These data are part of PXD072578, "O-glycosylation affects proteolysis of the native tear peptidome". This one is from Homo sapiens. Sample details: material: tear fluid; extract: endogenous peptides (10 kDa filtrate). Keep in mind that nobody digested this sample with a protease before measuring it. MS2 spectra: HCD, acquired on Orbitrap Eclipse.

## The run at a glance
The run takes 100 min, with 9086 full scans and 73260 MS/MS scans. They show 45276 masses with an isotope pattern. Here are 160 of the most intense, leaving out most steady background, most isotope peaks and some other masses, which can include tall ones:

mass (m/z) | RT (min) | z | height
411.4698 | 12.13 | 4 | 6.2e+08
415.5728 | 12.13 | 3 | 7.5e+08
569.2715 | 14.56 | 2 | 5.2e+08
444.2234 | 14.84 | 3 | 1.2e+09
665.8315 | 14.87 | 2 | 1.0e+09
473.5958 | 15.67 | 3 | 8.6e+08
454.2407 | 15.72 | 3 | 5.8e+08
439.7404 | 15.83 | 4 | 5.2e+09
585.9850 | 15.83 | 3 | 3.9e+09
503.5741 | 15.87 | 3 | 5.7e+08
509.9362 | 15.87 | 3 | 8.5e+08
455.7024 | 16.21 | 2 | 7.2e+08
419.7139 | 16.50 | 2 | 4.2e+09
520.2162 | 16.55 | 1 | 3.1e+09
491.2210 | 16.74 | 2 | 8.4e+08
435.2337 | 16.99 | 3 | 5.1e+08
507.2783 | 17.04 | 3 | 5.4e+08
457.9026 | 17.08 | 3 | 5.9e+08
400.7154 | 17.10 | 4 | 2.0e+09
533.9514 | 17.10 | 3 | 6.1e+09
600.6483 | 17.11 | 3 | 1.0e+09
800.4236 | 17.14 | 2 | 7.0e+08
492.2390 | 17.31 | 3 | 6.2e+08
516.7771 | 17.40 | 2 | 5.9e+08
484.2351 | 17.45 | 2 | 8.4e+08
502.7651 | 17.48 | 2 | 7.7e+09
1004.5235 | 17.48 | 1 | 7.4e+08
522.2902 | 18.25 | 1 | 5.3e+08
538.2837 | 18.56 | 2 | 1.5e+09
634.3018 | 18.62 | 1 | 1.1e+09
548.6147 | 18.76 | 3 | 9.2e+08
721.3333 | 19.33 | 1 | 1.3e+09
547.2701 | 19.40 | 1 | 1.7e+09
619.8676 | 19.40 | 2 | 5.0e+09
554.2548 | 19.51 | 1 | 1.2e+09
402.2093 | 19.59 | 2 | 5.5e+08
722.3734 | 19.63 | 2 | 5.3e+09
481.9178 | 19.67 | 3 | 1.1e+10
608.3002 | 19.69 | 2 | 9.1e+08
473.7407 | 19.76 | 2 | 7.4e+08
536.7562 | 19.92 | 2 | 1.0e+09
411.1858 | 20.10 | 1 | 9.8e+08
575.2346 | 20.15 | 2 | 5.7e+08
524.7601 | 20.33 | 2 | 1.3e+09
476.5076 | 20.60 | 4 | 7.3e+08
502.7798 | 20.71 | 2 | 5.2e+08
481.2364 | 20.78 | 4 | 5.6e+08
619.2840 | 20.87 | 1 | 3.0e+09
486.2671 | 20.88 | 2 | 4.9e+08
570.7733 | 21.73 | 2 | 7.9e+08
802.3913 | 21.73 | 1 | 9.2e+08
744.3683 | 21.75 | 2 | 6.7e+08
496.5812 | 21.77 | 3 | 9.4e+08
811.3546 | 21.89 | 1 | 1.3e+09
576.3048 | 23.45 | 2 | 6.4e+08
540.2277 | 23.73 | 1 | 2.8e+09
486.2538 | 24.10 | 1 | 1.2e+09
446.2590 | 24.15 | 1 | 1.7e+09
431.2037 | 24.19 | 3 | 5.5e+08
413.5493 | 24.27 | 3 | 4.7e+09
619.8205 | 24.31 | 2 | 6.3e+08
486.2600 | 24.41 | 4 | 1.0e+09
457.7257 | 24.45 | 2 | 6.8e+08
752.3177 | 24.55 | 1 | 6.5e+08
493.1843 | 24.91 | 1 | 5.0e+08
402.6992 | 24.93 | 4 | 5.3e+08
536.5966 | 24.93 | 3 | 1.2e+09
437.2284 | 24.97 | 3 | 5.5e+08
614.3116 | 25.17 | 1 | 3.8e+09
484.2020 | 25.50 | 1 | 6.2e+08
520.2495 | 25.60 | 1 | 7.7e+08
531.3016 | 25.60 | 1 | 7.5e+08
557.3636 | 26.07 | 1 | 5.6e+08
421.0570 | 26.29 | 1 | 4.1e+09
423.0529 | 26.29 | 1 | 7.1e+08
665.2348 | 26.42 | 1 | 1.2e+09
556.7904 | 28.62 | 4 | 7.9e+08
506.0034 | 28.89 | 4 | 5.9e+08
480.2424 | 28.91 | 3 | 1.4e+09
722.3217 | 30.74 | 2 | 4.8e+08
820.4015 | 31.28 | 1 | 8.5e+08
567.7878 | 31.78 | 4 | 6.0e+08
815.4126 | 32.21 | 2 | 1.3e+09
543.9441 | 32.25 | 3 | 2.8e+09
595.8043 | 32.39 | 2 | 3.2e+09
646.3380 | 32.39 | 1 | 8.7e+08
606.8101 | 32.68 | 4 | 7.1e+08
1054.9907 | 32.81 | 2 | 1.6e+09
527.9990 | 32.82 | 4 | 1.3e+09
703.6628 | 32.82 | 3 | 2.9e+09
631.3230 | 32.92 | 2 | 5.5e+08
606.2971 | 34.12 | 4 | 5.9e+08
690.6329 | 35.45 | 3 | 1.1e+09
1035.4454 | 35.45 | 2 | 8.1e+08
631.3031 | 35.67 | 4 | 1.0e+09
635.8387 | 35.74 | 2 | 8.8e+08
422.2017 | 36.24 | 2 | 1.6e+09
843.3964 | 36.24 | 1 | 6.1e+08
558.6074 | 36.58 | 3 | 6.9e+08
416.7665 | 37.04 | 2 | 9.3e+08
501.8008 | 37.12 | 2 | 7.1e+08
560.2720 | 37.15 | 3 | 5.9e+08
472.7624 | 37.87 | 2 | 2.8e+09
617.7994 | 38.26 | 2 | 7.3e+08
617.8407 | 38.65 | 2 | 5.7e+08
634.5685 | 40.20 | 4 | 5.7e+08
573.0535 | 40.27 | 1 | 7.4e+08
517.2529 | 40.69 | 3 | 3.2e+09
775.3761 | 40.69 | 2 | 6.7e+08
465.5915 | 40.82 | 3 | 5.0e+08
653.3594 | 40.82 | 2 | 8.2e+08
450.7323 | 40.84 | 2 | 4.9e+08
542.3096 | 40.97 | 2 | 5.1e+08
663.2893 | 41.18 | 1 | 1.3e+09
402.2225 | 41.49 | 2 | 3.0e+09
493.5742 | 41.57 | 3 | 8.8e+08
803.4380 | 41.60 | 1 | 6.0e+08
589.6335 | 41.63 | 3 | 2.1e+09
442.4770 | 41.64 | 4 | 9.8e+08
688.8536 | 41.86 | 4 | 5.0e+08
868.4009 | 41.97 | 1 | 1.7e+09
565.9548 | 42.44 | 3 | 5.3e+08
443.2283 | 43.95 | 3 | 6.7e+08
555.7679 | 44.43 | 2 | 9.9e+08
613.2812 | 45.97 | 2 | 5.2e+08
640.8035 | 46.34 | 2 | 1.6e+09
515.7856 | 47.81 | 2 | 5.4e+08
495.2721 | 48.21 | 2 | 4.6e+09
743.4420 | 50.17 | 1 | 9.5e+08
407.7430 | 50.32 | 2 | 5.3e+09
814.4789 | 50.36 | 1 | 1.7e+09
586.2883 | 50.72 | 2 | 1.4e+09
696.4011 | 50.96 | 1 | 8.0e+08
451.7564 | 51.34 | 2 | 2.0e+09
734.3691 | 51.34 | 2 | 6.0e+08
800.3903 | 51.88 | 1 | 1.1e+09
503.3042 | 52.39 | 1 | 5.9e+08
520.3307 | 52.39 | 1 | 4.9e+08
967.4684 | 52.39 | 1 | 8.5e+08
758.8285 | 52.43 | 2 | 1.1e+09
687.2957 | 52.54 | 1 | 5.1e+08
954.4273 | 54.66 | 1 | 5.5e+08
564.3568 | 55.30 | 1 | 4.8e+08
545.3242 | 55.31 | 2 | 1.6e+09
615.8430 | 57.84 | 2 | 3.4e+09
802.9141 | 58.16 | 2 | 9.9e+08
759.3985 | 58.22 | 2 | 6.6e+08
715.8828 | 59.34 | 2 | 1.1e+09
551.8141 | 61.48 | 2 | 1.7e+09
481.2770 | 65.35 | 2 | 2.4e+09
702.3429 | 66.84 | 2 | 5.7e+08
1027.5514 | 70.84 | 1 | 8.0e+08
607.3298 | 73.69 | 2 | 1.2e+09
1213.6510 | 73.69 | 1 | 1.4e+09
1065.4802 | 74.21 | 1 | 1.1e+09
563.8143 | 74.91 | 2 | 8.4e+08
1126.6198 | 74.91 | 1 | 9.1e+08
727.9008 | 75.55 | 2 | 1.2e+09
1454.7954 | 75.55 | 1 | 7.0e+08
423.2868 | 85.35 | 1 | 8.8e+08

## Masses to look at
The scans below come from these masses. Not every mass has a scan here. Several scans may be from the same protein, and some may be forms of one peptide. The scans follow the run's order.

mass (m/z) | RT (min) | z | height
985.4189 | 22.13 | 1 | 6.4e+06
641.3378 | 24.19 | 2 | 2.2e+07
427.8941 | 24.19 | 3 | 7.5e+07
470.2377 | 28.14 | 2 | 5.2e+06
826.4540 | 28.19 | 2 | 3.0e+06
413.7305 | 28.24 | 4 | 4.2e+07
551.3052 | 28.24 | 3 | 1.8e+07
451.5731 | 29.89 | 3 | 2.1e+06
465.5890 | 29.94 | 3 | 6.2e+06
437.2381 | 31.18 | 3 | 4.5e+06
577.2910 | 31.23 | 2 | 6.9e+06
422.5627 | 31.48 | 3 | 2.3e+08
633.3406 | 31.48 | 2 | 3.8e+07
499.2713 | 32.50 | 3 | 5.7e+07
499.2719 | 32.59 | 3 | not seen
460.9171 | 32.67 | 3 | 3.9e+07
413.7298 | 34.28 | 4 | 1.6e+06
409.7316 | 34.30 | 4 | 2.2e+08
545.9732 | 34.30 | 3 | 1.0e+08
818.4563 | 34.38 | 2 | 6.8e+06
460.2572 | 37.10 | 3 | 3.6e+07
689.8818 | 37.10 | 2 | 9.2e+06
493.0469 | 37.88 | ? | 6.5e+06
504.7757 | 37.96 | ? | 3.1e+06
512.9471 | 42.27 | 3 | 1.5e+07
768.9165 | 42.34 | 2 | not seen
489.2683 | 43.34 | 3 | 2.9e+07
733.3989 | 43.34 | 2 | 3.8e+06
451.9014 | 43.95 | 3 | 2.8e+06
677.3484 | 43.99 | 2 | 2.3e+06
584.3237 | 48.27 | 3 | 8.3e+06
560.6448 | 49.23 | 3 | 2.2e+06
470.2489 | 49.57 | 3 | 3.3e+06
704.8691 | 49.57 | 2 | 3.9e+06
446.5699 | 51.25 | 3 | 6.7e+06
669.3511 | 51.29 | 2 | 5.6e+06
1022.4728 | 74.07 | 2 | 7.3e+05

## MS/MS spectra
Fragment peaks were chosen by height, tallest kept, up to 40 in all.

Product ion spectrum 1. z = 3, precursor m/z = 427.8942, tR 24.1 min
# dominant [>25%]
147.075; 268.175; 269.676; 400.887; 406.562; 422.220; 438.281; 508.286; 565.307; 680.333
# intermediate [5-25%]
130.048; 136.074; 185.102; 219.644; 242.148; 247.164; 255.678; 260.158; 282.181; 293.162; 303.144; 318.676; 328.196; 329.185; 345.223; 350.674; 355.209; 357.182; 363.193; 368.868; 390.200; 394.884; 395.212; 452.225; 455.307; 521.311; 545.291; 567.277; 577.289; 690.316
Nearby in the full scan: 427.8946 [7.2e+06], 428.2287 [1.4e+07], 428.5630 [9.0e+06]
Leading candidate: KRLGM[+15.9949]DGYRGI (confident)
Annotation:
| m/z | ion |
|---|---|
| 136.074 | immonium Y |
| 219.644 | b4-NH3^2 |
| 268.175 | b2-NH3 |
| 293.162 | b5-NH3^2 |
| 328.196 | y3-NH3 |
| 345.223 | y3 |
| 350.674 | b6-NH3^2 |
| 406.562 | parent-CH4SO^3 |
| 422.220 | parent-NH3^3 |
| 438.281 | b4-NH3 |
| 455.307 | b4 |
| 508.286 | y4 |
| 545.291 | y10-CH4SO^2 |
| 565.307 | y5 |
| 567.277 | b10-NH3^2 |
| 577.289 | y10^2 |
| 680.333 | y6 |

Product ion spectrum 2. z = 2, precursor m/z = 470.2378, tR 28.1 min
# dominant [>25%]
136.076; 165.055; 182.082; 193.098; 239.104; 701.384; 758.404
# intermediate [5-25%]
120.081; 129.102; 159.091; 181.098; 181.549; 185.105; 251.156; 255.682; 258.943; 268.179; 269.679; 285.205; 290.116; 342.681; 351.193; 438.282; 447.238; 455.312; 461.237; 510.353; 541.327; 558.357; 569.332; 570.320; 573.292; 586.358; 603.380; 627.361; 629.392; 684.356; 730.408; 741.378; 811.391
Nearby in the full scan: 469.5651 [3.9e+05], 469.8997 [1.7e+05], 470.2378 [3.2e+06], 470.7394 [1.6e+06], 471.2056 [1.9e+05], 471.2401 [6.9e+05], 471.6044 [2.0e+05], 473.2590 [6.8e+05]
Leading candidate: KRLGMDGY (confident)
Annotation:
| m/z | ion |
|---|---|
| 136.076 | immonium Y |
| 182.082 | y1 |
| 239.104 | y2 |
| 268.179 | b2-NH3 |
| 285.205 | b2 |
| 342.681 | b6-NH3^2 |
| 351.193 | b6^2 |
| 438.282 | b4-NH3 |
| 455.312 | b4 |
| 461.237 | parent-H2O^2 |
| 558.357 | a5 |
| 569.332 | b5-NH3 |
| 586.358 | b5 |
| 684.356 | b6-NH3 |
| 701.384 | b6 |
| 730.408 | a7 |
| 741.378 | b7-NH3 |
| 758.404 | b7 |
| 811.391 | y7 |

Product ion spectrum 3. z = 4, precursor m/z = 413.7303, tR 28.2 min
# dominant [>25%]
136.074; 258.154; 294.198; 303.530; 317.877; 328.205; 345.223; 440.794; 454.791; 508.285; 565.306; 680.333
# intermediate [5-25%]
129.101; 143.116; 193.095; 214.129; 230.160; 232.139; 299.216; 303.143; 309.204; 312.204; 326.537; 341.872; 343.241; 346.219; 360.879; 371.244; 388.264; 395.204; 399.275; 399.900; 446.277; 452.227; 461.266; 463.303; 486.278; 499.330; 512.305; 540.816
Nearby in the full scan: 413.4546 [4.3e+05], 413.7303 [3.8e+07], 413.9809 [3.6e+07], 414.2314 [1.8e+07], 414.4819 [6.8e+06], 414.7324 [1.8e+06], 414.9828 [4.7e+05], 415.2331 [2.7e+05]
Relative to scan 1, this peptide measures about 370.23 Da heavier. Shared peaks include scan 1's y3, y4, y5 and y6.
Leading candidate: RTLKRLGM[+15.9949]DGYRGI (confident)
Annotation:
| m/z | ion |
|---|---|
| 136.074 | immonium Y |
| 214.129 | int. RG |
| 230.160 | a2 |
| 258.154 | b2 |
| 343.241 | a3 |
| 345.223 | y3 |
| 499.330 | b4 |
| 508.285 | y4 |
| 565.306 | y5 |
| 680.333 | y6 |

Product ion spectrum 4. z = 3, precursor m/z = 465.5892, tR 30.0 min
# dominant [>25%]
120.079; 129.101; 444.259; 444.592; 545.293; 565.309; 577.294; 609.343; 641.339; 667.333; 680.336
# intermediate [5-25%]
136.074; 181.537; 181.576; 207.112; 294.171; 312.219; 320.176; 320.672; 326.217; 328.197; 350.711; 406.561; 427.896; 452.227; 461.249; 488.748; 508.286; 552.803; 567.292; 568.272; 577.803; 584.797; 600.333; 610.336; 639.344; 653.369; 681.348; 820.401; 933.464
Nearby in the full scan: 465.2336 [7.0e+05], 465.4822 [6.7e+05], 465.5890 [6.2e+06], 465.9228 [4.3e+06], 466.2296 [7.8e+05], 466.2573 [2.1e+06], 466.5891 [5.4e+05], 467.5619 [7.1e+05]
Against scan 1, this peptide measures about 113.09 Da heavier. The peaks in common include that scan's y4, y5, y6 and y10^2.
Leading candidate: LKRLGM[+15.9949]DGYRGI (probable)
Annotation:
| m/z | ion |
|---|---|
| 136.074 | immonium Y |
| 328.197 | y3-NH3 |
| 427.896 | y11^3 |
| 444.259 | parent-CH4SO^3 |
| 444.592 | parent-CH4SO^3 M+1 |
| 508.286 | y4 |
| 545.293 | y10-CH4SO^2 |
| 565.309 | y5 |
| 577.294 | y10^2 |
| 609.343 | y11-CH4SO^2 |
| 641.339 | y11^2 |
| 680.336 | y6 |

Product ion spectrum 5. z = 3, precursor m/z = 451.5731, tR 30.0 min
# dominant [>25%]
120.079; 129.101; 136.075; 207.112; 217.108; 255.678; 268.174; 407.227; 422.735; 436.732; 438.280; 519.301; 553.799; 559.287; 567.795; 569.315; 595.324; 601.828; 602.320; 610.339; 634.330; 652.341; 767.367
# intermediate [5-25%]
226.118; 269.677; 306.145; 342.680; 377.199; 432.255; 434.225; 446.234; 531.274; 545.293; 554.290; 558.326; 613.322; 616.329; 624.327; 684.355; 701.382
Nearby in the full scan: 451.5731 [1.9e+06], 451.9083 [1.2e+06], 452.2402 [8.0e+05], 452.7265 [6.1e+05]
Against scan 2, the neutral mass is about 413.24 Da heavier. Shared peaks include scan 2's b6. Moved by the same mass: scan 2's y1 to 595.324 (y5 here), y2 to 652.341 (y6 here).
Leading candidate: KRLGMDGYRGIS (confident)
Annotation:
| m/z | ion |
|---|---|
| 136.075 | immonium Y |
| 268.174 | b2-NH3 |
| 342.680 | b6-NH3^2 |
| 432.255 | y4 |
| 438.280 | b4-NH3 |
| 559.287 | b10-NH3^2 |
| 567.795 | b10^2 |
| 569.315 | b5-NH3 |
| 595.324 | y5 |
| 624.327 | b11^2 |
| 634.330 | y6-H2O |
| 652.341 | y6 |
| 684.355 | b6-NH3 |
| 701.382 | b6 |
| 767.367 | y7 |

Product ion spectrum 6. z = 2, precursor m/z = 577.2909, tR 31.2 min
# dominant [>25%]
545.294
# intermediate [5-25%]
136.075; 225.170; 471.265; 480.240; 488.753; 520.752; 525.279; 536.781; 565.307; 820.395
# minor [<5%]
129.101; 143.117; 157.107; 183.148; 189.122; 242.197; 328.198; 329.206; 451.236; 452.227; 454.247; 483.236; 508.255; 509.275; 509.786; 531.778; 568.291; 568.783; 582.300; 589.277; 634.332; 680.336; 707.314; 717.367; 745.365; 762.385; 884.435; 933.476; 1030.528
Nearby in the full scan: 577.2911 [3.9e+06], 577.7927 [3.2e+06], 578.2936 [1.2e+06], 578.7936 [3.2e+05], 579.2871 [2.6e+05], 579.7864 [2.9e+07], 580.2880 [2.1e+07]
Leading candidate: RLGM[+15.9949]DGYRGI (probable)
Annotation:
| m/z | ion |
|---|---|
| 136.075 | immonium Y |
| 189.122 | y2 |
| 242.197 | a2 |
| 328.198 | y3-NH3 |
| 483.236 | b8^2 |
| 525.279 | b5-CH4SO |
| 545.294 | parent-CH4SO^2 |
| 565.307 | y5 |
| 568.291 | parent-H2O^2 |
| 568.783 | parent-NH3^2 |
| 582.300 | b6-CH4SO |
| 589.277 | b5 |
| 680.336 | y6 |
| 745.365 | b7-CH4SO |
| 820.395 | y8-CH4SO |
| 933.476 | y9-CH4SO |

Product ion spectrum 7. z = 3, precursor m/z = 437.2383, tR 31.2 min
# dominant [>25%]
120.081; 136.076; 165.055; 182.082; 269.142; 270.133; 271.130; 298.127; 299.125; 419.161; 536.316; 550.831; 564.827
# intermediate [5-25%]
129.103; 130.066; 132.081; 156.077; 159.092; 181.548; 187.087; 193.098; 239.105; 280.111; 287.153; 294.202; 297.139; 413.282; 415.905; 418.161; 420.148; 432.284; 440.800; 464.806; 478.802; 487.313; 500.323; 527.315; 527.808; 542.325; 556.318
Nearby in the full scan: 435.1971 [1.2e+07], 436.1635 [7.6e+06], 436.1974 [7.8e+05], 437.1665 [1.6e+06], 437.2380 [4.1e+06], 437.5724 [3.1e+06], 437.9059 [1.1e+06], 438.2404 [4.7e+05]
Compared with scan 2, the neutral mass is about 370.23 Da heavier. Recurring here: that scan's y1 and y2. Shifted by that mass, divided by the ion's charge: scan 2's b6^2 to 536.316 (b9^2 here).
Leading candidate: RTLKRLGMDGY (probable)
Annotation:
| m/z | ion |
|---|---|
| 136.076 | immonium Y |
| 182.082 | y1 |
| 239.105 | y2 |
| 413.282 | b7^2 |
| 478.802 | b8^2 |
| 527.315 | b9-H2O^2 |
| 527.808 | b9-NH3^2 |
| 536.316 | b9^2 |
| 556.318 | b10-NH3^2 |
| 564.827 | b10^2 |

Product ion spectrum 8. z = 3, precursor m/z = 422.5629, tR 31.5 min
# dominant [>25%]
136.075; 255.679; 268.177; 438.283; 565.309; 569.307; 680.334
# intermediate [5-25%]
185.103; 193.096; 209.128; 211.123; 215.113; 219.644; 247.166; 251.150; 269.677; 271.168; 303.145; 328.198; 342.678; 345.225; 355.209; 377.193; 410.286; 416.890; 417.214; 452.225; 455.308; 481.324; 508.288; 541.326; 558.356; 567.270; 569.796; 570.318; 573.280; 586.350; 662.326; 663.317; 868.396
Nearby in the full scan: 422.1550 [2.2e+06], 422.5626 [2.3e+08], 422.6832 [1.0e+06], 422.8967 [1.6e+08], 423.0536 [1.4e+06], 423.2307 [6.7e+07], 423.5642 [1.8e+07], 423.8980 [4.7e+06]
Against scan 1, this peptide measures about 15.99 Da lighter. The peaks in common include that scan's b4, y3, y4, y5 and y6.
Leading candidate: KRLGMDGYRGI (confident)
Annotation:
| m/z | ion |
|---|---|
| 136.075 | immonium Y |
| 219.644 | b4-NH3^2 |
| 268.177 | b2-NH3 |
| 328.198 | y3-NH3 |
| 342.678 | b6-NH3^2 |
| 345.225 | y3 |
| 377.193 | int. GYR |
| 416.890 | parent-NH3^3 |
| 438.283 | b4-NH3 |
| 452.225 | b8-H2O^2 |
| 455.308 | b4 |
| 508.288 | y4 |
| 558.356 | a5 |
| 565.309 | y5 |
| 586.350 | b5 |
| 662.326 | y6-H2O |
| 663.317 | y6-NH3 |
| 680.334 | y6 |
| 868.396 | y8 |

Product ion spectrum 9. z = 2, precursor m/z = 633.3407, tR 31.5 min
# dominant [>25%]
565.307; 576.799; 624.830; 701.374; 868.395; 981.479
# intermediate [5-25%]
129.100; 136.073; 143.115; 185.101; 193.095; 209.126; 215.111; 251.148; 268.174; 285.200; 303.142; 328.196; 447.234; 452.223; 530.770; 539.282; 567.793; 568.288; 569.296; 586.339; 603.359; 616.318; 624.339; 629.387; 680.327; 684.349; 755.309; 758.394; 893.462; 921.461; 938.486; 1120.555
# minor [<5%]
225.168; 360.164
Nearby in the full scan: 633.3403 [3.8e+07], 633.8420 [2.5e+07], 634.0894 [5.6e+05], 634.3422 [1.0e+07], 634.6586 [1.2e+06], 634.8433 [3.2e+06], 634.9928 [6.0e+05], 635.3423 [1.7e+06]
The same neutral mass as scan 8, in a different charge state and at about the same time. Recurring here: scan 8's y5, y6 and y8.
Leading candidate: KRLGMDGYRGI (confident)
Annotation:
| m/z | ion |
|---|---|
| 136.073 | immonium Y |
| 268.174 | b2-NH3 |
| 285.200 | b2 |
| 328.196 | y3-NH3 |
| 452.223 | b8-H2O^2 |
| 530.770 | b9-NH3^2 |
| 539.282 | b9^2 |
| 565.307 | y5 |
| 567.793 | b10^2 |
| 569.296 | y10^2 |
| 624.339 | parent-H2O^2 |
| 624.830 | parent-NH3^2 |
| 680.327 | y6 |
| 684.349 | b6-NH3 |
| 701.374 | b6 |
| 758.394 | b7 |
| 868.395 | y8 |
| 893.462 | a8 |
| 921.461 | b8 |
| 981.479 | y9 |
| 1120.555 | y10-NH3 |

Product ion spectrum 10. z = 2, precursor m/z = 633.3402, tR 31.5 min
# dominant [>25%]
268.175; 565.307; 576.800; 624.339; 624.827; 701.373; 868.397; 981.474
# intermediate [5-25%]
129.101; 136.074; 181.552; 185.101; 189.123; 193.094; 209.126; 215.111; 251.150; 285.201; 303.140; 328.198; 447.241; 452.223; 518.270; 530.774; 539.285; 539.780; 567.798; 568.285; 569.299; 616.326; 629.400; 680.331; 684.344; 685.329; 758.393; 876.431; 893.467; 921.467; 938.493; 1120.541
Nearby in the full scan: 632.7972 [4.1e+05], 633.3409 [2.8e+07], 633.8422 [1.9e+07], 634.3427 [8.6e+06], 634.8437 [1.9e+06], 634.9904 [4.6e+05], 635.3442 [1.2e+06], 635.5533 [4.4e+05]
The same precursor as scan 9 and at about the same time. The peaks in common include that scan's b8, b9^2, b10^2, y5, y6, y8, y9 and y10^2.
Leading candidate: KRLGMDGYRGI (confident)
Annotation:
| m/z | ion |
|---|---|
| 136.074 | immonium Y |
| 189.123 | y2 |
| 268.175 | b2-NH3 |
| 285.201 | b2 |
| 328.198 | y3-NH3 |
| 452.223 | b8-H2O^2 |
| 530.774 | b9-NH3^2 |
| 539.285 | b9^2 |
| 565.307 | y5 |
| 567.798 | b10^2 |
| 569.299 | y10^2 |
| 624.339 | parent-H2O^2 |
| 624.827 | parent-NH3^2 |
| 680.331 | y6 |
| 684.344 | b6-NH3 |
| 701.373 | b6 |
| 758.393 | b7 |
| 868.397 | y8 |
| 893.467 | a8 |
| 921.467 | b8 |
| 981.474 | y9 |
| 1120.541 | y10-NH3 |

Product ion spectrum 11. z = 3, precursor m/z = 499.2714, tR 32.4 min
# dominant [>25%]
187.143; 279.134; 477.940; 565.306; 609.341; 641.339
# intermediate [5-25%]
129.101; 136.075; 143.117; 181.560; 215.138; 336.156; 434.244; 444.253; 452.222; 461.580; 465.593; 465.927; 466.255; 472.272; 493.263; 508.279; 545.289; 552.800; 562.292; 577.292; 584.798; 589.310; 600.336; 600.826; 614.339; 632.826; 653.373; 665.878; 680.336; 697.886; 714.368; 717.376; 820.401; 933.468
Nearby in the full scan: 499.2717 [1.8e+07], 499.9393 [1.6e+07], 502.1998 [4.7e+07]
Relative to scan 4, this peptide measures about 101.05 Da heavier. Recurring here: that scan's y4, y5, y6, y10^2 and y11^2.
Leading candidate: TLKRLGM[+15.9949]DGYRGI (confident)
Annotation:
| m/z | ion |
|---|---|
| 136.075 | immonium Y |
| 187.143 | a2 |
| 215.138 | b2 |
| 465.593 | y12^3 |
| 465.927 | y12^3 M+1 |
| 466.255 | b8^2 |
| 477.940 | parent-CH4SO^3 |
| 493.263 | parent-H2O^3 |
| 508.279 | y4 |
| 545.289 | y10-CH4SO^2 |
| 565.306 | y5 |
| 577.292 | y10^2 |
| 609.341 | y11-CH4SO^2 |
| 632.826 | y11-NH3^2 |
| 641.339 | y11^2 |
| 665.878 | y12-CH4SO^2 |
| 680.336 | y6 |
| 697.886 | y12^2 |

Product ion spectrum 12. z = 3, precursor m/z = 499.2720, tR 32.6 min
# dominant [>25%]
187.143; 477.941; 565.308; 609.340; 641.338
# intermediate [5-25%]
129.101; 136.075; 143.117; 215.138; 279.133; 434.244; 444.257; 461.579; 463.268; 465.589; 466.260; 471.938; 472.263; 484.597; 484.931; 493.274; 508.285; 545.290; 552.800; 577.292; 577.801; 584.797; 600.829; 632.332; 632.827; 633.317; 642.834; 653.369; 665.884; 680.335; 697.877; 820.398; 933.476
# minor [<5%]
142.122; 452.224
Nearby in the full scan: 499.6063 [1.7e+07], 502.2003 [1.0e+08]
Same precursor as scan 11 and at about the same time. Shared peaks include scan 11's b2, y4, y5, y6, y10^2, y11^2, y12^2 and y12^3.
Leading candidate: TLKRLGM[+15.9949]DGYRGI (confident)
Annotation:
| m/z | ion |
|---|---|
| 136.075 | immonium Y |
| 187.143 | a2 |
| 215.138 | b2 |
| 465.589 | y12^3 |
| 477.941 | parent-CH4SO^3 |
| 493.274 | parent-H2O^3 |
| 508.285 | y4 |
| 545.290 | y10-CH4SO^2 |
| 565.308 | y5 |
| 577.292 | y10^2 |
| 609.340 | y11-CH4SO^2 |
| 632.332 | y11-H2O^2 |
| 632.827 | y11-NH3^2 |
| 641.338 | y11^2 |
| 665.884 | y12-CH4SO^2 |
| 680.335 | y6 |
| 697.877 | y12^2 |
| 820.398 | y8-CH4SO |
| 933.476 | y9-CH4SO |

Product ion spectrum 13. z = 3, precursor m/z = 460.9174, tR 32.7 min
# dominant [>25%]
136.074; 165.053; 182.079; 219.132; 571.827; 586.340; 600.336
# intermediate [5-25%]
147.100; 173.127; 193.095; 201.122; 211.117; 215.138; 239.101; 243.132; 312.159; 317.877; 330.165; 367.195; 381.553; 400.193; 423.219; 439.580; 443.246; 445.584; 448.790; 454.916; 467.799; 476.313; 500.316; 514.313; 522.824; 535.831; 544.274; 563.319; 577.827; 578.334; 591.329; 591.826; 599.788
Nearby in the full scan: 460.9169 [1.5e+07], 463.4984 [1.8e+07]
Against scan 7, the neutral mass is about 71.04 Da heavier. Recurring here: that scan's y1 and y2. Moved by the same mass, divided by the ion's charge: that scan's b7^2 to 448.790 (b8^2 here), b8^2 to 514.313 (b9^2 here), b9^2 to 571.827 (b10^2 here), b10^2 to 600.336 (b11^2 here).
Leading candidate: ARTLKRLGMDGY (probable)
Annotation:
| m/z | ion |
|---|---|
| 136.074 | immonium Y |
| 182.079 | y1 |
| 211.117 | b2-NH3 |
| 215.138 | int. TL |
| 239.101 | y2 |
| 448.790 | b8^2 |
| 454.916 | parent-H2O^3 |
| 514.313 | b9^2 |
| 563.319 | b10-NH3^2 |
| 571.827 | b10^2 |
| 591.329 | b11-H2O^2 |
| 591.826 | b11-NH3^2 |
| 600.336 | b11^2 |

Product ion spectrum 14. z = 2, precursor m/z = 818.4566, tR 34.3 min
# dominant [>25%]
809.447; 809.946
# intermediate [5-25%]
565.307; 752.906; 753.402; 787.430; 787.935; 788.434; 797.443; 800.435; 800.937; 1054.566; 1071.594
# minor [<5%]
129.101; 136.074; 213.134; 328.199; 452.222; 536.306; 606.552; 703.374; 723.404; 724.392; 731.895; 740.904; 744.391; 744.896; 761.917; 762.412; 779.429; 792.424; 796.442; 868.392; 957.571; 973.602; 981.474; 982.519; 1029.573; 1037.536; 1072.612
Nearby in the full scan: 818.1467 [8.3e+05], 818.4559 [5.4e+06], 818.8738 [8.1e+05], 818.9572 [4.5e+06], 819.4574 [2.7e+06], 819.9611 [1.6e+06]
Relative to scan 9, the neutral mass is about 370.23 Da heavier. The peaks in common include that scan's y5, y8 and y9. Shifted by that mass, divided by the ion's charge: that scan's b6 to 1071.594 (b9 here), b9^2 to 724.392 (b12^2 here), b10^2 to 752.906 (b13^2 here).
Leading candidate: RTLKRLGMDGYRGI (probable)
Annotation:
| m/z | ion |
|---|---|
| 136.074 | immonium Y |
| 328.199 | y3-NH3 |
| 536.306 | b9^2 |
| 565.307 | y5 |
| 724.392 | b12^2 |
| 731.895 | y13-NH3^2 |
| 744.391 | b13-NH3^2 |
| 744.896 | b13-NH3^2 M+1 |
| 752.906 | b13^2 |
| 753.402 | b13^2 M+1 |
| 809.447 | parent-H2O^2 |
| 809.946 | parent-NH3^2 |
| 868.392 | y8 |
| 981.474 | y9 |
| 1054.566 | b9-NH3 |
| 1071.594 | b9 |

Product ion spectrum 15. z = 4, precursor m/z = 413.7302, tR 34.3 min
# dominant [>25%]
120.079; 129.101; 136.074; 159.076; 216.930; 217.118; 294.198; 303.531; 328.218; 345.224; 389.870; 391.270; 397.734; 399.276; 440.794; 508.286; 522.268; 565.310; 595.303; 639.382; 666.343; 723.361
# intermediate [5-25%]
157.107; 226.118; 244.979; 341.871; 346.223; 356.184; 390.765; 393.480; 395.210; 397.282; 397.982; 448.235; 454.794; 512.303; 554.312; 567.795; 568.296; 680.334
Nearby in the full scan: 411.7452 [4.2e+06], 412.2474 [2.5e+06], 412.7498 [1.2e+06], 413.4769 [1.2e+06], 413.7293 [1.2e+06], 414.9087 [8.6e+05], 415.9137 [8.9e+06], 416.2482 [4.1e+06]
Same precursor as scan 3, but 6 min later. Shared peaks include scan 3's y3, y4, y5 and y6.
Leading candidate: RTLKRLGM[+15.9949]DGYRGI (probable)
Annotation:
| m/z | ion |
|---|---|
| 136.074 | immonium Y |
| 328.218 | b5^2 |
| 345.224 | y3 |
| 397.734 | parent-CH4SO^4 |
| 397.982 | parent-CH4SO^4 M+1 |
| 508.286 | y4 |
| 565.310 | y5 |
| 680.334 | y6 |

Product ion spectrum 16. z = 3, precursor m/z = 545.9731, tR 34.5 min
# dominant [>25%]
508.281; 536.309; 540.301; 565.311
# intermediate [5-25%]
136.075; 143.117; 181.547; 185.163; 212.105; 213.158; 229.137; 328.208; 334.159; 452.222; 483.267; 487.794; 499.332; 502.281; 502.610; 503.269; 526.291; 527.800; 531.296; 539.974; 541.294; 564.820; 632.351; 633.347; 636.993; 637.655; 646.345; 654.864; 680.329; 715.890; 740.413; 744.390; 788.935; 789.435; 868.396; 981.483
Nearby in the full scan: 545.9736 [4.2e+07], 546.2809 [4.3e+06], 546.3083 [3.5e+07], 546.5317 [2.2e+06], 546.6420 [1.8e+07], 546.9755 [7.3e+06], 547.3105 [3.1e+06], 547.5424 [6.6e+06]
The same neutral mass as scan 14, at another charge and at about the same time. Shared peaks include that scan's b9^2, y5, y8 and y9.
Leading candidate: RTLKRLGMDGYRGI (confident)
Annotation:
| m/z | ion |
|---|---|
| 136.075 | immonium Y |
| 499.332 | b4 |
| 508.281 | y4 |
| 527.800 | b9-NH3^2 |
| 536.309 | b9^2 |
| 539.974 | parent-H2O^3 |
| 540.301 | parent-NH3^3 |
| 564.820 | b10^2 |
| 565.311 | y5 |
| 633.347 | y11^2 |
| 646.345 | b11^2 |
| 680.329 | y6 |
| 715.890 | b12-NH3^2 |
| 740.413 | y13^2 |
| 744.390 | b13-NH3^2 |
| 868.396 | y8 |
| 981.483 | y9 |

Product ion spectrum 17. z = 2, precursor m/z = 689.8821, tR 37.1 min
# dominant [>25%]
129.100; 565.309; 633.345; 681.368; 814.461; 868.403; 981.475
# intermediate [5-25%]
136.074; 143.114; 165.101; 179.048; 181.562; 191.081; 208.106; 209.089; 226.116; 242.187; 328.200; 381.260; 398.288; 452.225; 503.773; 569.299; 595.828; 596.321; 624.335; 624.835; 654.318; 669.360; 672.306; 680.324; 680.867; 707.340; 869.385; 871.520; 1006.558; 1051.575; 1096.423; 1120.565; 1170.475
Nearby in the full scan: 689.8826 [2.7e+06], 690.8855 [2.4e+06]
Compared with scan 4, the neutral mass is about 16.00 Da lighter. Recurring here: scan 4's y5. Moved by the same mass, divided by the ion's charge: that scan's y10^2 to 569.299, y11^2 to 633.345.
Leading candidate: LKRLGMDGYRGI (confident)
Annotation:
| m/z | ion |
|---|---|
| 136.074 | immonium Y |
| 242.187 | b2 |
| 328.200 | y3-NH3 |
| 381.260 | b3-NH3 |
| 398.288 | b3 |
| 565.309 | y5 |
| 569.299 | y10^2 |
| 595.828 | b10^2 |
| 624.335 | b11^2 |
| 624.835 | y11-NH3^2 |
| 633.345 | y11^2 |
| 681.368 | parent-NH3^2 |
| 814.461 | b7 |
| 868.403 | y8 |
| 981.475 | y9 |
| 1120.565 | y10-NH3 |

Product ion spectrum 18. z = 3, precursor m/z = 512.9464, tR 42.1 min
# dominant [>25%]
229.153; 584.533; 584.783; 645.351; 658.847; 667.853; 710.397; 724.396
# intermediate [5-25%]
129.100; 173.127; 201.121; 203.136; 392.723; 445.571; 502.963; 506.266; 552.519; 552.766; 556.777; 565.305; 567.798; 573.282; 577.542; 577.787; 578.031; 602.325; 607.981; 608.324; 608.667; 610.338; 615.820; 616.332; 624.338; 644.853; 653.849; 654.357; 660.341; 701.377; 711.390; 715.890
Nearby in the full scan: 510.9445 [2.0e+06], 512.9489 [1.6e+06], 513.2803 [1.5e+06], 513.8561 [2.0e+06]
Against scan 5, this peptide measures about 184.12 Da heavier. The peaks in common include that scan's b6, b10^2 and b11^2.
Leading candidate: KRLGMDGYRGISLA (probable)
Annotation:
| m/z | ion |
|---|---|
| 567.798 | b10^2 |
| 615.820 | b11-NH3^2 |
| 624.338 | b11^2 |
| 658.847 | b12-H2O^2 |
| 667.853 | b12^2 |
| 701.377 | b6 |
| 715.890 | b13-NH3^2 |
| 724.396 | b13^2 |

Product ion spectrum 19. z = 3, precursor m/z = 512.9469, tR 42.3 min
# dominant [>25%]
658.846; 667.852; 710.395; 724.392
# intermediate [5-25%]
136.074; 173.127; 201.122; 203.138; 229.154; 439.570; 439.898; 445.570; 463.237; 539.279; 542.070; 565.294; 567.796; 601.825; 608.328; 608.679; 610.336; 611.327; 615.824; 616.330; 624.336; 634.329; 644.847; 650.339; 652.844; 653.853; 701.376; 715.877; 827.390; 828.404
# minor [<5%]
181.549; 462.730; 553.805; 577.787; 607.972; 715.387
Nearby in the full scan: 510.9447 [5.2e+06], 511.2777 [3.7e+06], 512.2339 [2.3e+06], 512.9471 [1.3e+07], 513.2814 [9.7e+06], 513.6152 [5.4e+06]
The same precursor as scan 18 and at about the same time. The peaks in common include that scan's b6, b10^2, b11^2, b12^2 and b13^2.
Leading candidate: KRLGMDGYRGISLA (probable)
Annotation:
| m/z | ion |
|---|---|
| 136.074 | immonium Y |
| 173.127 | int. IS-CO |
| 201.122 | int. IS |
| 203.138 | y2 |
| 539.279 | b9^2 |
| 567.796 | b10^2 |
| 615.824 | b11-NH3^2 |
| 616.330 | b11-NH3^2 M+1 |
| 624.336 | b11^2 |
| 658.846 | b12-H2O^2 |
| 667.852 | b12^2 |
| 701.376 | b6 |
| 715.387 | b13-H2O^2 |
| 715.877 | b13-NH3^2 |
| 724.392 | b13^2 |

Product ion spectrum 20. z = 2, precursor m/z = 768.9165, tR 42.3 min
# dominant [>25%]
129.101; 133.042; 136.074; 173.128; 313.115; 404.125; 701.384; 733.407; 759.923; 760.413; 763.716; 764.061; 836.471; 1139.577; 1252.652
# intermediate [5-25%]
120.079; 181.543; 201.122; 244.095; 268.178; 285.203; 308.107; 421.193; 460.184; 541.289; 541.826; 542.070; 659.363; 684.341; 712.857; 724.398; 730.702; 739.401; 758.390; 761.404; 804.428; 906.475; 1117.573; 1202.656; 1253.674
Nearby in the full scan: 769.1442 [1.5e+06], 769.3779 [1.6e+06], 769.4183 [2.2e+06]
Compared with scan 9, the neutral mass is about 271.15 Da heavier. Shared peaks include scan 9's b2, b6 and b7. Moved by the same mass: that scan's y5 to 836.471 (y8 here), y9 to 1252.652 (y12 here).
Leading candidate: KRLGMDGYRGISLA (probable)
Annotation:
| m/z | ion |
|---|---|
| 136.074 | immonium Y |
| 268.178 | b2-NH3 |
| 285.203 | b2 |
| 684.341 | b6-NH3 |
| 701.384 | b6 |
| 724.398 | b13^2 |
| 758.390 | b7 |
| 759.923 | parent-H2O^2 |
| 760.413 | parent-NH3^2 |
| 836.471 | y8 |
| 1117.573 | b10-NH3 |
| 1139.577 | y11 |
| 1252.652 | y12 |

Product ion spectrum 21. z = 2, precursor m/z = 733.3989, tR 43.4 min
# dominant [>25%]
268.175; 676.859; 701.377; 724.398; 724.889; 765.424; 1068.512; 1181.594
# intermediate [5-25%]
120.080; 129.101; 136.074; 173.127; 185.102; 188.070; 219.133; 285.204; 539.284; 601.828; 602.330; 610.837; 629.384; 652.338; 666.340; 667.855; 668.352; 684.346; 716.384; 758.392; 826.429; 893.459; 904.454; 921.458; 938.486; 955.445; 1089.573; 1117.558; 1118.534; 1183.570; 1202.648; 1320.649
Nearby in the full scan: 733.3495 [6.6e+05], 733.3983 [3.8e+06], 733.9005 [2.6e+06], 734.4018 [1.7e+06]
Compared with scan 20, this peptide measures about 71.04 Da lighter. The peaks in common include that scan's b2, b6 and b7. Shifted by that mass: scan 20's y8 to 765.424 (y7 here), y12 to 1181.594 (y11 here).
Leading candidate: KRLGMDGYRGISL (confident)
Annotation:
| m/z | ion |
|---|---|
| 136.074 | immonium Y |
| 219.133 | y2 |
| 268.175 | b2-NH3 |
| 285.204 | b2 |
| 539.284 | b9^2 |
| 667.855 | b12^2 |
| 668.352 | b12^2 M+1 |
| 684.346 | b6-NH3 |
| 701.377 | b6 |
| 724.398 | parent-H2O^2 |
| 724.889 | parent-NH3^2 |
| 758.392 | b7 |
| 765.424 | y7 |
| 893.459 | a8 |
| 921.458 | b8 |
| 1068.512 | y10 |
| 1117.558 | b10-NH3 |
| 1181.594 | y11 |

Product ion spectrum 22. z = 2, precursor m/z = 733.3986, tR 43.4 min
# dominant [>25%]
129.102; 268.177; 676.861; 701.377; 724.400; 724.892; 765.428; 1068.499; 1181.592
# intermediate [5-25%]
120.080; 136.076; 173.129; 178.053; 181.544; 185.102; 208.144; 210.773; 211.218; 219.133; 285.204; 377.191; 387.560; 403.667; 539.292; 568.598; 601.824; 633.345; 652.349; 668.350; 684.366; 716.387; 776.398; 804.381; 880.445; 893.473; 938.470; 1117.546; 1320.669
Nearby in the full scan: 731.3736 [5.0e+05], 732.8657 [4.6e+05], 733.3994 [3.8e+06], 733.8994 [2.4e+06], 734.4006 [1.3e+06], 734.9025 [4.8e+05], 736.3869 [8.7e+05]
The same precursor as scan 21 and at about the same time. The peaks in common include that scan's b2, b6, b9^2, y2, y7, y10 and y11.
Leading candidate: KRLGMDGYRGISL (confident)
Annotation:
| m/z | ion |
|---|---|
| 136.076 | immonium Y |
| 219.133 | y2 |
| 268.177 | b2-NH3 |
| 285.204 | b2 |
| 377.191 | int. GYR |
| 539.292 | b9^2 |
| 701.377 | b6 |
| 724.400 | parent-H2O^2 |
| 724.892 | parent-NH3^2 |
| 765.428 | y7 |
| 880.445 | y8 |
| 1068.499 | y10 |
| 1117.546 | b10-NH3 |
| 1181.592 | y11 |
| 1320.669 | y12-NH3 |

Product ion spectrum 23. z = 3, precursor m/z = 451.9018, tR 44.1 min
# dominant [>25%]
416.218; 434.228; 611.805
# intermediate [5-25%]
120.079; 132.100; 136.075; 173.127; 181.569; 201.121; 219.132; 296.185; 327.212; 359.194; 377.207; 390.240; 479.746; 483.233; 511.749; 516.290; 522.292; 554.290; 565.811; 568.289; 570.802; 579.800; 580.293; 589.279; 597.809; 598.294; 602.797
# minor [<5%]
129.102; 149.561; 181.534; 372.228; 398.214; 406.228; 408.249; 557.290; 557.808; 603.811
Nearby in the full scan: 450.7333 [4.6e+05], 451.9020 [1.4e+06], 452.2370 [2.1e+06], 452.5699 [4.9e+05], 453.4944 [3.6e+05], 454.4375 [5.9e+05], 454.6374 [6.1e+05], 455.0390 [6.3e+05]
Compared with scan 22, the neutral mass is about 112.10 Da lighter. Recurring here: that scan's y2. Moved by the same mass, divided by the ion's charge: scan 22's b6 to 589.279 (b5 here), b9^2 to 483.233 (b8^2 here).
Leading candidate: RLGM[+15.9949]DGYRGISL (confident)
Annotation:
| m/z | ion |
|---|---|
| 132.100 | y1 |
| 136.075 | immonium Y |
| 201.121 | y2-H2O |
| 219.132 | y2 |
| 327.212 | b3 |
| 483.233 | b8^2 |
| 511.749 | b9^2 |
| 568.289 | b10^2 |
| 589.279 | b5 |
| 602.797 | b11-H2O^2 |
| 611.805 | b11^2 |

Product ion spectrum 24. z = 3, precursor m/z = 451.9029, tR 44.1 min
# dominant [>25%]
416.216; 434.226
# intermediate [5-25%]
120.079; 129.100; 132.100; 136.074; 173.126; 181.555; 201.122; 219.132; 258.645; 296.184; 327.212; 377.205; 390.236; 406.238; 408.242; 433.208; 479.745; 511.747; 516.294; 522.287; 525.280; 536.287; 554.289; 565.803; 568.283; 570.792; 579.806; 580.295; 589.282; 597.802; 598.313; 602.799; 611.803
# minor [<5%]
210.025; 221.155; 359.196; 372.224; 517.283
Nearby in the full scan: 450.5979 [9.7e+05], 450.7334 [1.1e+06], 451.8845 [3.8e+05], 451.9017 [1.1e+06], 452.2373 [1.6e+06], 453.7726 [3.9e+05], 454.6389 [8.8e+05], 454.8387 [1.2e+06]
The same precursor as scan 23 and at about the same time. Recurring here: that scan's b3, b5, b9^2, b10^2, b11^2, y1 and y2.
Leading candidate: RLGM[+15.9949]DGYRGISL (probable)
Annotation:
| m/z | ion |
|---|---|
| 132.100 | y1 |
| 136.074 | immonium Y |
| 201.122 | y2-H2O |
| 219.132 | y2 |
| 327.212 | b3 |
| 511.747 | b9^2 |
| 568.283 | b10^2 |
| 589.282 | b5 |
| 602.799 | b11-H2O^2 |
| 611.803 | b11^2 |

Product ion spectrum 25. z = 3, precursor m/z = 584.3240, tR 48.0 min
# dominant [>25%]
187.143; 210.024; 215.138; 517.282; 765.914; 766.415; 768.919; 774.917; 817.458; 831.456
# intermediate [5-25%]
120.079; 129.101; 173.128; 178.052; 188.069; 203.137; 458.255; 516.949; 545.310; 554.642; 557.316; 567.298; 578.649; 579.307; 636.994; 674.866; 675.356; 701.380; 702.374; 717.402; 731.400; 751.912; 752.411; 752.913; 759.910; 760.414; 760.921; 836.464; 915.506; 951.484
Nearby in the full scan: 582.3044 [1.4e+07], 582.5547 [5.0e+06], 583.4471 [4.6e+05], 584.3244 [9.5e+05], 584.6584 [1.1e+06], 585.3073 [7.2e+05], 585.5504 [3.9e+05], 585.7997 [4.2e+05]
Compared with scan 19, the neutral mass is about 214.13 Da heavier. Shared peaks include scan 19's y2. Shifted by that mass, divided by the ion's charge: that scan's b6 to 915.506 (b8 here), b10^2 to 674.866 (b12^2 here), b11^2 to 731.400 (b13^2 here), b12^2 to 774.917 (b14^2 here), b13^2 to 831.456 (b15^2 here).
Leading candidate: TLKRLGMDGYRGISLA (probable)
Annotation:
| m/z | ion |
|---|---|
| 187.143 | a2 |
| 203.137 | y2 |
| 215.138 | b2 |
| 458.255 | b8^2 |
| 578.649 | parent-NH3^3 |
| 674.866 | b12^2 |
| 731.400 | b13^2 |
| 759.910 | y14-H2O^2 |
| 760.414 | y14-NH3^2 |
| 760.921 | y14-NH3^2 M+1 |
| 765.914 | b14-H2O^2 |
| 766.415 | b14-H2O^2 M+1 |
| 768.919 | y14^2 |
| 774.917 | b14^2 |
| 831.456 | b15^2 |
| 836.464 | y8 |
| 915.506 | b8 |
| 951.484 | y9 |

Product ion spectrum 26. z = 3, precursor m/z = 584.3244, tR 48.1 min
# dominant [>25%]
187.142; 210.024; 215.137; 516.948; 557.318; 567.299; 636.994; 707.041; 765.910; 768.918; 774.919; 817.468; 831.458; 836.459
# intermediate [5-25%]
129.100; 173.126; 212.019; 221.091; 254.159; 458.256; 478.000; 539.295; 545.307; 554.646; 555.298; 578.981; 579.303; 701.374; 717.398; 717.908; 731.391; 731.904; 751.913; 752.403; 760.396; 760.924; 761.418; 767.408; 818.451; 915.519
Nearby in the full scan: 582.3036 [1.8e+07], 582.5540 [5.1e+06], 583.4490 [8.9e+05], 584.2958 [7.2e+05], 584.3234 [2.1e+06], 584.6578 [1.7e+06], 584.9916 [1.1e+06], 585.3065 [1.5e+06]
Same precursor as scan 25 and at about the same time. Recurring here: scan 25's b2, b8, b8^2, b13^2, b14^2, b15^2, y8 and y14^2.
Leading candidate: TLKRLGMDGYRGISLA (probable)
Annotation:
| m/z | ion |
|---|---|
| 187.142 | a2 |
| 215.137 | b2 |
| 221.091 | int. GY |
| 458.256 | b8^2 |
| 731.391 | b13^2 |
| 760.396 | y14-NH3^2 |
| 761.418 | y7-H2O |
| 765.910 | b14-H2O^2 |
| 768.918 | y14^2 |
| 774.919 | b14^2 |
| 818.451 | y8-H2O |
| 831.458 | b15^2 |
| 836.459 | y8 |
| 915.519 | b8 |

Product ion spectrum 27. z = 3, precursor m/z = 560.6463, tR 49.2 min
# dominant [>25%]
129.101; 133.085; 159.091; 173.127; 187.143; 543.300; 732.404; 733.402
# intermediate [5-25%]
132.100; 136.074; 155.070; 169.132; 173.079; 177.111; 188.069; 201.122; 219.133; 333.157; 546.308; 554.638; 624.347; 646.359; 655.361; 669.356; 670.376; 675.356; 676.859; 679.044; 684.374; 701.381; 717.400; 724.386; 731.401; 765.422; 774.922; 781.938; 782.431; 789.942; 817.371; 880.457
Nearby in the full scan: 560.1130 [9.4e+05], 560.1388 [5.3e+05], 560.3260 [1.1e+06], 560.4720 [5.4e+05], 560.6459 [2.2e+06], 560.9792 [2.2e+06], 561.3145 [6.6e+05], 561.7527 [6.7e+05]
Against scan 25, this peptide measures about 71.03 Da lighter. Shared peaks include that scan's b13^2 and b14^2. Shifted by that mass, divided by the ion's charge: scan 25's y2 to 132.100 (y1 here), y8 to 765.422 (y7 here), y9 to 880.457 (y8 here), y14^2 to 733.402 (y13^2 here).
Leading candidate: TLKRLGMDGYRGISL (confident)
Annotation:
| m/z | ion |
|---|---|
| 132.100 | y1 |
| 136.074 | immonium Y |
| 187.143 | a2 |
| 201.122 | y2-H2O |
| 219.133 | y2 |
| 554.638 | parent-H2O^3 |
| 646.359 | b11^2 |
| 669.356 | y12^2 |
| 724.386 | y13-H2O^2 |
| 731.401 | b13^2 |
| 733.402 | y13^2 |
| 765.422 | y7 |
| 774.922 | b14^2 |
| 789.942 | y14^2 |
| 880.457 | y8 |

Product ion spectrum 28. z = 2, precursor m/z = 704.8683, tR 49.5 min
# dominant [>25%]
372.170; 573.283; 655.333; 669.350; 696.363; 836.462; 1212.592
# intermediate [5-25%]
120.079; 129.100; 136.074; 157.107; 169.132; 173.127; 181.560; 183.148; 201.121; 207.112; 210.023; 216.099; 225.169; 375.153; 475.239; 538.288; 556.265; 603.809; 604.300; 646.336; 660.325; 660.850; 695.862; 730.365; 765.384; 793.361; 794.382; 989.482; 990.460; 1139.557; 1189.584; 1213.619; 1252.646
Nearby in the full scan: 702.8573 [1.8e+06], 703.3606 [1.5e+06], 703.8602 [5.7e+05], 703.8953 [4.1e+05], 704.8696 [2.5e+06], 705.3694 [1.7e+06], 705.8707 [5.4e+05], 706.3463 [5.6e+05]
Against scan 20, the neutral mass is about 128.10 Da lighter. The peaks in common include scan 20's y8, y11 and y12. Shifted by that mass: scan 20's b6 to 573.283 (b5 here).
Leading candidate: RLGMDGYRGISLA (confident)
Annotation:
| m/z | ion |
|---|---|
| 136.074 | immonium Y |
| 475.239 | b8^2 |
| 556.265 | b5-NH3 |
| 573.283 | b5 |
| 603.809 | b11^2 |
| 695.862 | parent-H2O^2 |
| 696.363 | parent-NH3^2 |
| 793.361 | b7 |
| 836.462 | y8 |
| 1139.557 | y11 |
| 1189.584 | b11-NH3 |
| 1252.646 | y12 |

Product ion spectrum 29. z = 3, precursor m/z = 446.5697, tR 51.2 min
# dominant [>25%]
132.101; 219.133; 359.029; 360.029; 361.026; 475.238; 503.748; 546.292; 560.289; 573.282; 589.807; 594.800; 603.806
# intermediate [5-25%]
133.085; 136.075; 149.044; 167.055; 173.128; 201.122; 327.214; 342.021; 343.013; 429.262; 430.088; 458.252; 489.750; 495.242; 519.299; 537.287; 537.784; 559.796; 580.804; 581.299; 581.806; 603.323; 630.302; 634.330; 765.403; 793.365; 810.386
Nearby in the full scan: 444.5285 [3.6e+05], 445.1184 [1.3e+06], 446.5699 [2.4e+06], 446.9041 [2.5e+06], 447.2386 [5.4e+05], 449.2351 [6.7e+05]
Against scan 23, the neutral mass is about 16.00 Da lighter. Shared peaks include that scan's b3, y1 and y2. Moved by the same mass, divided by the ion's charge: scan 23's b5 to 573.282, b8^2 to 475.238, b9^2 to 503.748, b10^2 to 560.289, b11^2 to 603.806.
Leading candidate: RLGMDGYRGISL (confident)
Annotation:
| m/z | ion |
|---|---|
| 132.101 | y1 |
| 136.075 | immonium Y |
| 201.122 | y2-H2O |
| 219.133 | y2 |
| 327.214 | b3 |
| 458.252 | b4 |
| 475.238 | b8^2 |
| 503.748 | b9^2 |
| 560.289 | b10^2 |
| 573.282 | b5 |
| 594.800 | b11-H2O^2 |
| 603.806 | b11^2 |
| 630.302 | b6 |
| 793.365 | b7 |

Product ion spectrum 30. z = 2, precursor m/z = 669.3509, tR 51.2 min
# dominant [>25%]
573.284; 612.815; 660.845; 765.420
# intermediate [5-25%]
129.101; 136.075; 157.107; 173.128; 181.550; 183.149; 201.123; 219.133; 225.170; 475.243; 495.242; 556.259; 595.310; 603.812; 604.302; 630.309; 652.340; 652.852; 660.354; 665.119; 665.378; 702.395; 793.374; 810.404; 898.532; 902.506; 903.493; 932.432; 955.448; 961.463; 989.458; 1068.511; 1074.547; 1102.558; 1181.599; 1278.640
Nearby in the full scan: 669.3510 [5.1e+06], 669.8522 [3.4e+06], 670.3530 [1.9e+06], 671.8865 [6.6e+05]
Same neutral mass as scan 29, at another charge and at about the same time. Recurring here: that scan's b5, b6, b7, b8^2, b11^2 and y2.
Leading candidate: RLGMDGYRGISL (confident)
Annotation:
| m/z | ion |
|---|---|
| 136.075 | immonium Y |
| 201.123 | y2-H2O |
| 219.133 | y2 |
| 475.243 | b8^2 |
| 495.242 | b9-NH3^2 |
| 556.259 | b5-NH3 |
| 573.284 | b5 |
| 603.812 | b11^2 |
| 630.309 | b6 |
| 660.354 | parent-H2O^2 |
| 660.845 | parent-NH3^2 |
| 765.420 | y7 |
| 793.374 | b7 |
| 932.432 | b8-NH3 |
| 989.458 | b9-NH3 |
| 1068.511 | y10 |
| 1102.558 | b10-NH3 |
| 1181.599 | y11 |

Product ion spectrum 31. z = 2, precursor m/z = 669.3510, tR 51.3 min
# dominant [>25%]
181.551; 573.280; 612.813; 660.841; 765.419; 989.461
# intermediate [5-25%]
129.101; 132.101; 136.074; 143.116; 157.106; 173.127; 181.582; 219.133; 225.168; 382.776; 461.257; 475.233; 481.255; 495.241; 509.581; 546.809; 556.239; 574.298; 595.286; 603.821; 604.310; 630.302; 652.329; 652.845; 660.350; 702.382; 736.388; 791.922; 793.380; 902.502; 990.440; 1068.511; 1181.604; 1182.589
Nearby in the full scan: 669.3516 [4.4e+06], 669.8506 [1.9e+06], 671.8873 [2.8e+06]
The same neutral mass as scan 29, at another charge and at about the same time. Recurring here: scan 29's b5, b6, b7, b8^2, y1 and y2.
Leading candidate: RLGMDGYRGISL (confident)
Annotation:
| m/z | ion |
|---|---|
| 132.101 | y1 |
| 136.074 | immonium Y |
| 219.133 | y2 |
| 475.233 | b8^2 |
| 495.241 | b9-NH3^2 |
| 573.280 | b5 |
| 595.286 | b11-NH3^2 |
| 630.302 | b6 |
| 660.350 | parent-H2O^2 |
| 660.841 | parent-NH3^2 |
| 765.419 | y7 |
| 793.380 | b7 |
| 989.461 | b9-NH3 |
| 1068.511 | y10 |
| 1181.604 | y11 |

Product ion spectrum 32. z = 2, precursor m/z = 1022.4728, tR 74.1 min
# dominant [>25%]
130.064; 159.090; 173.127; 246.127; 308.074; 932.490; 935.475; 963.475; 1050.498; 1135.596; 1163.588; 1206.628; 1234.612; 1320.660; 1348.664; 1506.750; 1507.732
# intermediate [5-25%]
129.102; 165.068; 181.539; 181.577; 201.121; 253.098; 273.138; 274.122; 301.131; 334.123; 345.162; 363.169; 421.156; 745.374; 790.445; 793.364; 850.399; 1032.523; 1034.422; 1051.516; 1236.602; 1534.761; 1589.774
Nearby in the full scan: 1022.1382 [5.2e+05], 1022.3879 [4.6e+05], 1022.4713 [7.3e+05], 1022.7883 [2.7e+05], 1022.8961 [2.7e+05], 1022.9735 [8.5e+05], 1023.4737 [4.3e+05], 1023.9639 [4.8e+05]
Leading candidate: LGMDGYRGISLANWM[+15.9949]C[+57.0215]LA (confident)
Annotation:
| m/z | ion |
|---|---|
| 159.090 | immonium W |
| 363.169 | y3 |
| 421.156 | int. M[+15.9949]C[+57.0215]L |
| 793.364 | b7 |
| 850.399 | b8 |
| 935.475 | a9 |
| 963.475 | b9 |
| 1050.498 | b10 |
| 1135.596 | a11 |
| 1163.588 | b11 |
| 1206.628 | a12 |
| 1234.612 | b12 |
| 1348.664 | b13 |
| 1506.750 | a14 |
| 1534.761 | b14 |

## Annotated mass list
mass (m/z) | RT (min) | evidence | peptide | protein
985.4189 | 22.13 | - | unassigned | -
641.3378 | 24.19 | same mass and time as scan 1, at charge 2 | KRLGM[+15.9949]DGYRGI | LYZ
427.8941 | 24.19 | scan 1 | KRLGM[+15.9949]DGYRGI | LYZ
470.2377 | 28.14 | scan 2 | KRLGMDGY | LYZ
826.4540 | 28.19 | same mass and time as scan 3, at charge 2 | RTLKRLGM[+15.9949]DGYRGI | LYZ
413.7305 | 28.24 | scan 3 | RTLKRLGM[+15.9949]DGYRGI | LYZ
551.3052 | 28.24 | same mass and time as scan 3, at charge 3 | RTLKRLGM[+15.9949]DGYRGI | LYZ
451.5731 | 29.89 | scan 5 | KRLGMDGYRGIS | LYZ
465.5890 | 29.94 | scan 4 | LKRLGM[+15.9949]DGYRGI | LYZ
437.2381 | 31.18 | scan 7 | RTLKRLGMDGY | LYZ
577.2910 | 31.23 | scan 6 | RLGM[+15.9949]DGYRGI | LYZ
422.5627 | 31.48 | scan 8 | KRLGMDGYRGI | LYZ
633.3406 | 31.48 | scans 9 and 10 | KRLGMDGYRGI | LYZ
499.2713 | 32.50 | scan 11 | TLKRLGM[+15.9949]DGYRGI | LYZ
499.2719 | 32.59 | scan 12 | TLKRLGM[+15.9949]DGYRGI | LYZ
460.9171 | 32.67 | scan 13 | ARTLKRLGMDGY | LYZ
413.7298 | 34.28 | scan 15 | RTLKRLGM[+15.9949]DGYRGI | LYZ
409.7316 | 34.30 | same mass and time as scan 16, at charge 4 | RTLKRLGMDGYRGI | LYZ
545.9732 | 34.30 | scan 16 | RTLKRLGMDGYRGI | LYZ
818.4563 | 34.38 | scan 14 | RTLKRLGMDGYRGI | LYZ
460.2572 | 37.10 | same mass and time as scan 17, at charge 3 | LKRLGMDGYRGI | LYZ
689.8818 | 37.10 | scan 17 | LKRLGMDGYRGI | LYZ
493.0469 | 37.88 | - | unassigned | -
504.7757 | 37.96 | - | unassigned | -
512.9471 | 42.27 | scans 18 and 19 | KRLGMDGYRGISLA | LYZ
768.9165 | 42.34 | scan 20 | KRLGMDGYRGISLA | LYZ
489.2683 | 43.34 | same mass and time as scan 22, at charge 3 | KRLGMDGYRGISL | LYZ
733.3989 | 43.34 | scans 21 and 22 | KRLGMDGYRGISL | LYZ
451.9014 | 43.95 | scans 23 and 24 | RLGM[+15.9949]DGYRGISL | LYZ
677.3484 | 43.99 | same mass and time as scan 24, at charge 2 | RLGM[+15.9949]DGYRGISL | LYZ
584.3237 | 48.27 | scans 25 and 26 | TLKRLGMDGYRGISLA | LYZ
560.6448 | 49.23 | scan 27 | TLKRLGMDGYRGISL | LYZ
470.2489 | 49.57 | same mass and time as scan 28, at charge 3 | RLGMDGYRGISLA | LYZ
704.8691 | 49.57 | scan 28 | RLGMDGYRGISLA | LYZ
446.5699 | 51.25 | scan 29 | RLGMDGYRGISL | LYZ
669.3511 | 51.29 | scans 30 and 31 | RLGMDGYRGISL | LYZ
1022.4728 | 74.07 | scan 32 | LGMDGYRGISLANWM[+15.9949]C[+57.0215]LA | LYZ

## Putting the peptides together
- Scans 1, 2, 3, 4, 5, 6, 7, 8, 9, 10, 11, 12, 13, 14, 15, 16, 17, 18, 19, 20, 21, 22, 23, 24, 25, 26, 27, 28, 29, 30, 31 and 32: 16 peptides of Lysozyme C (LYZ, P61626). These scans cover residues 27-50 of its 148 residues.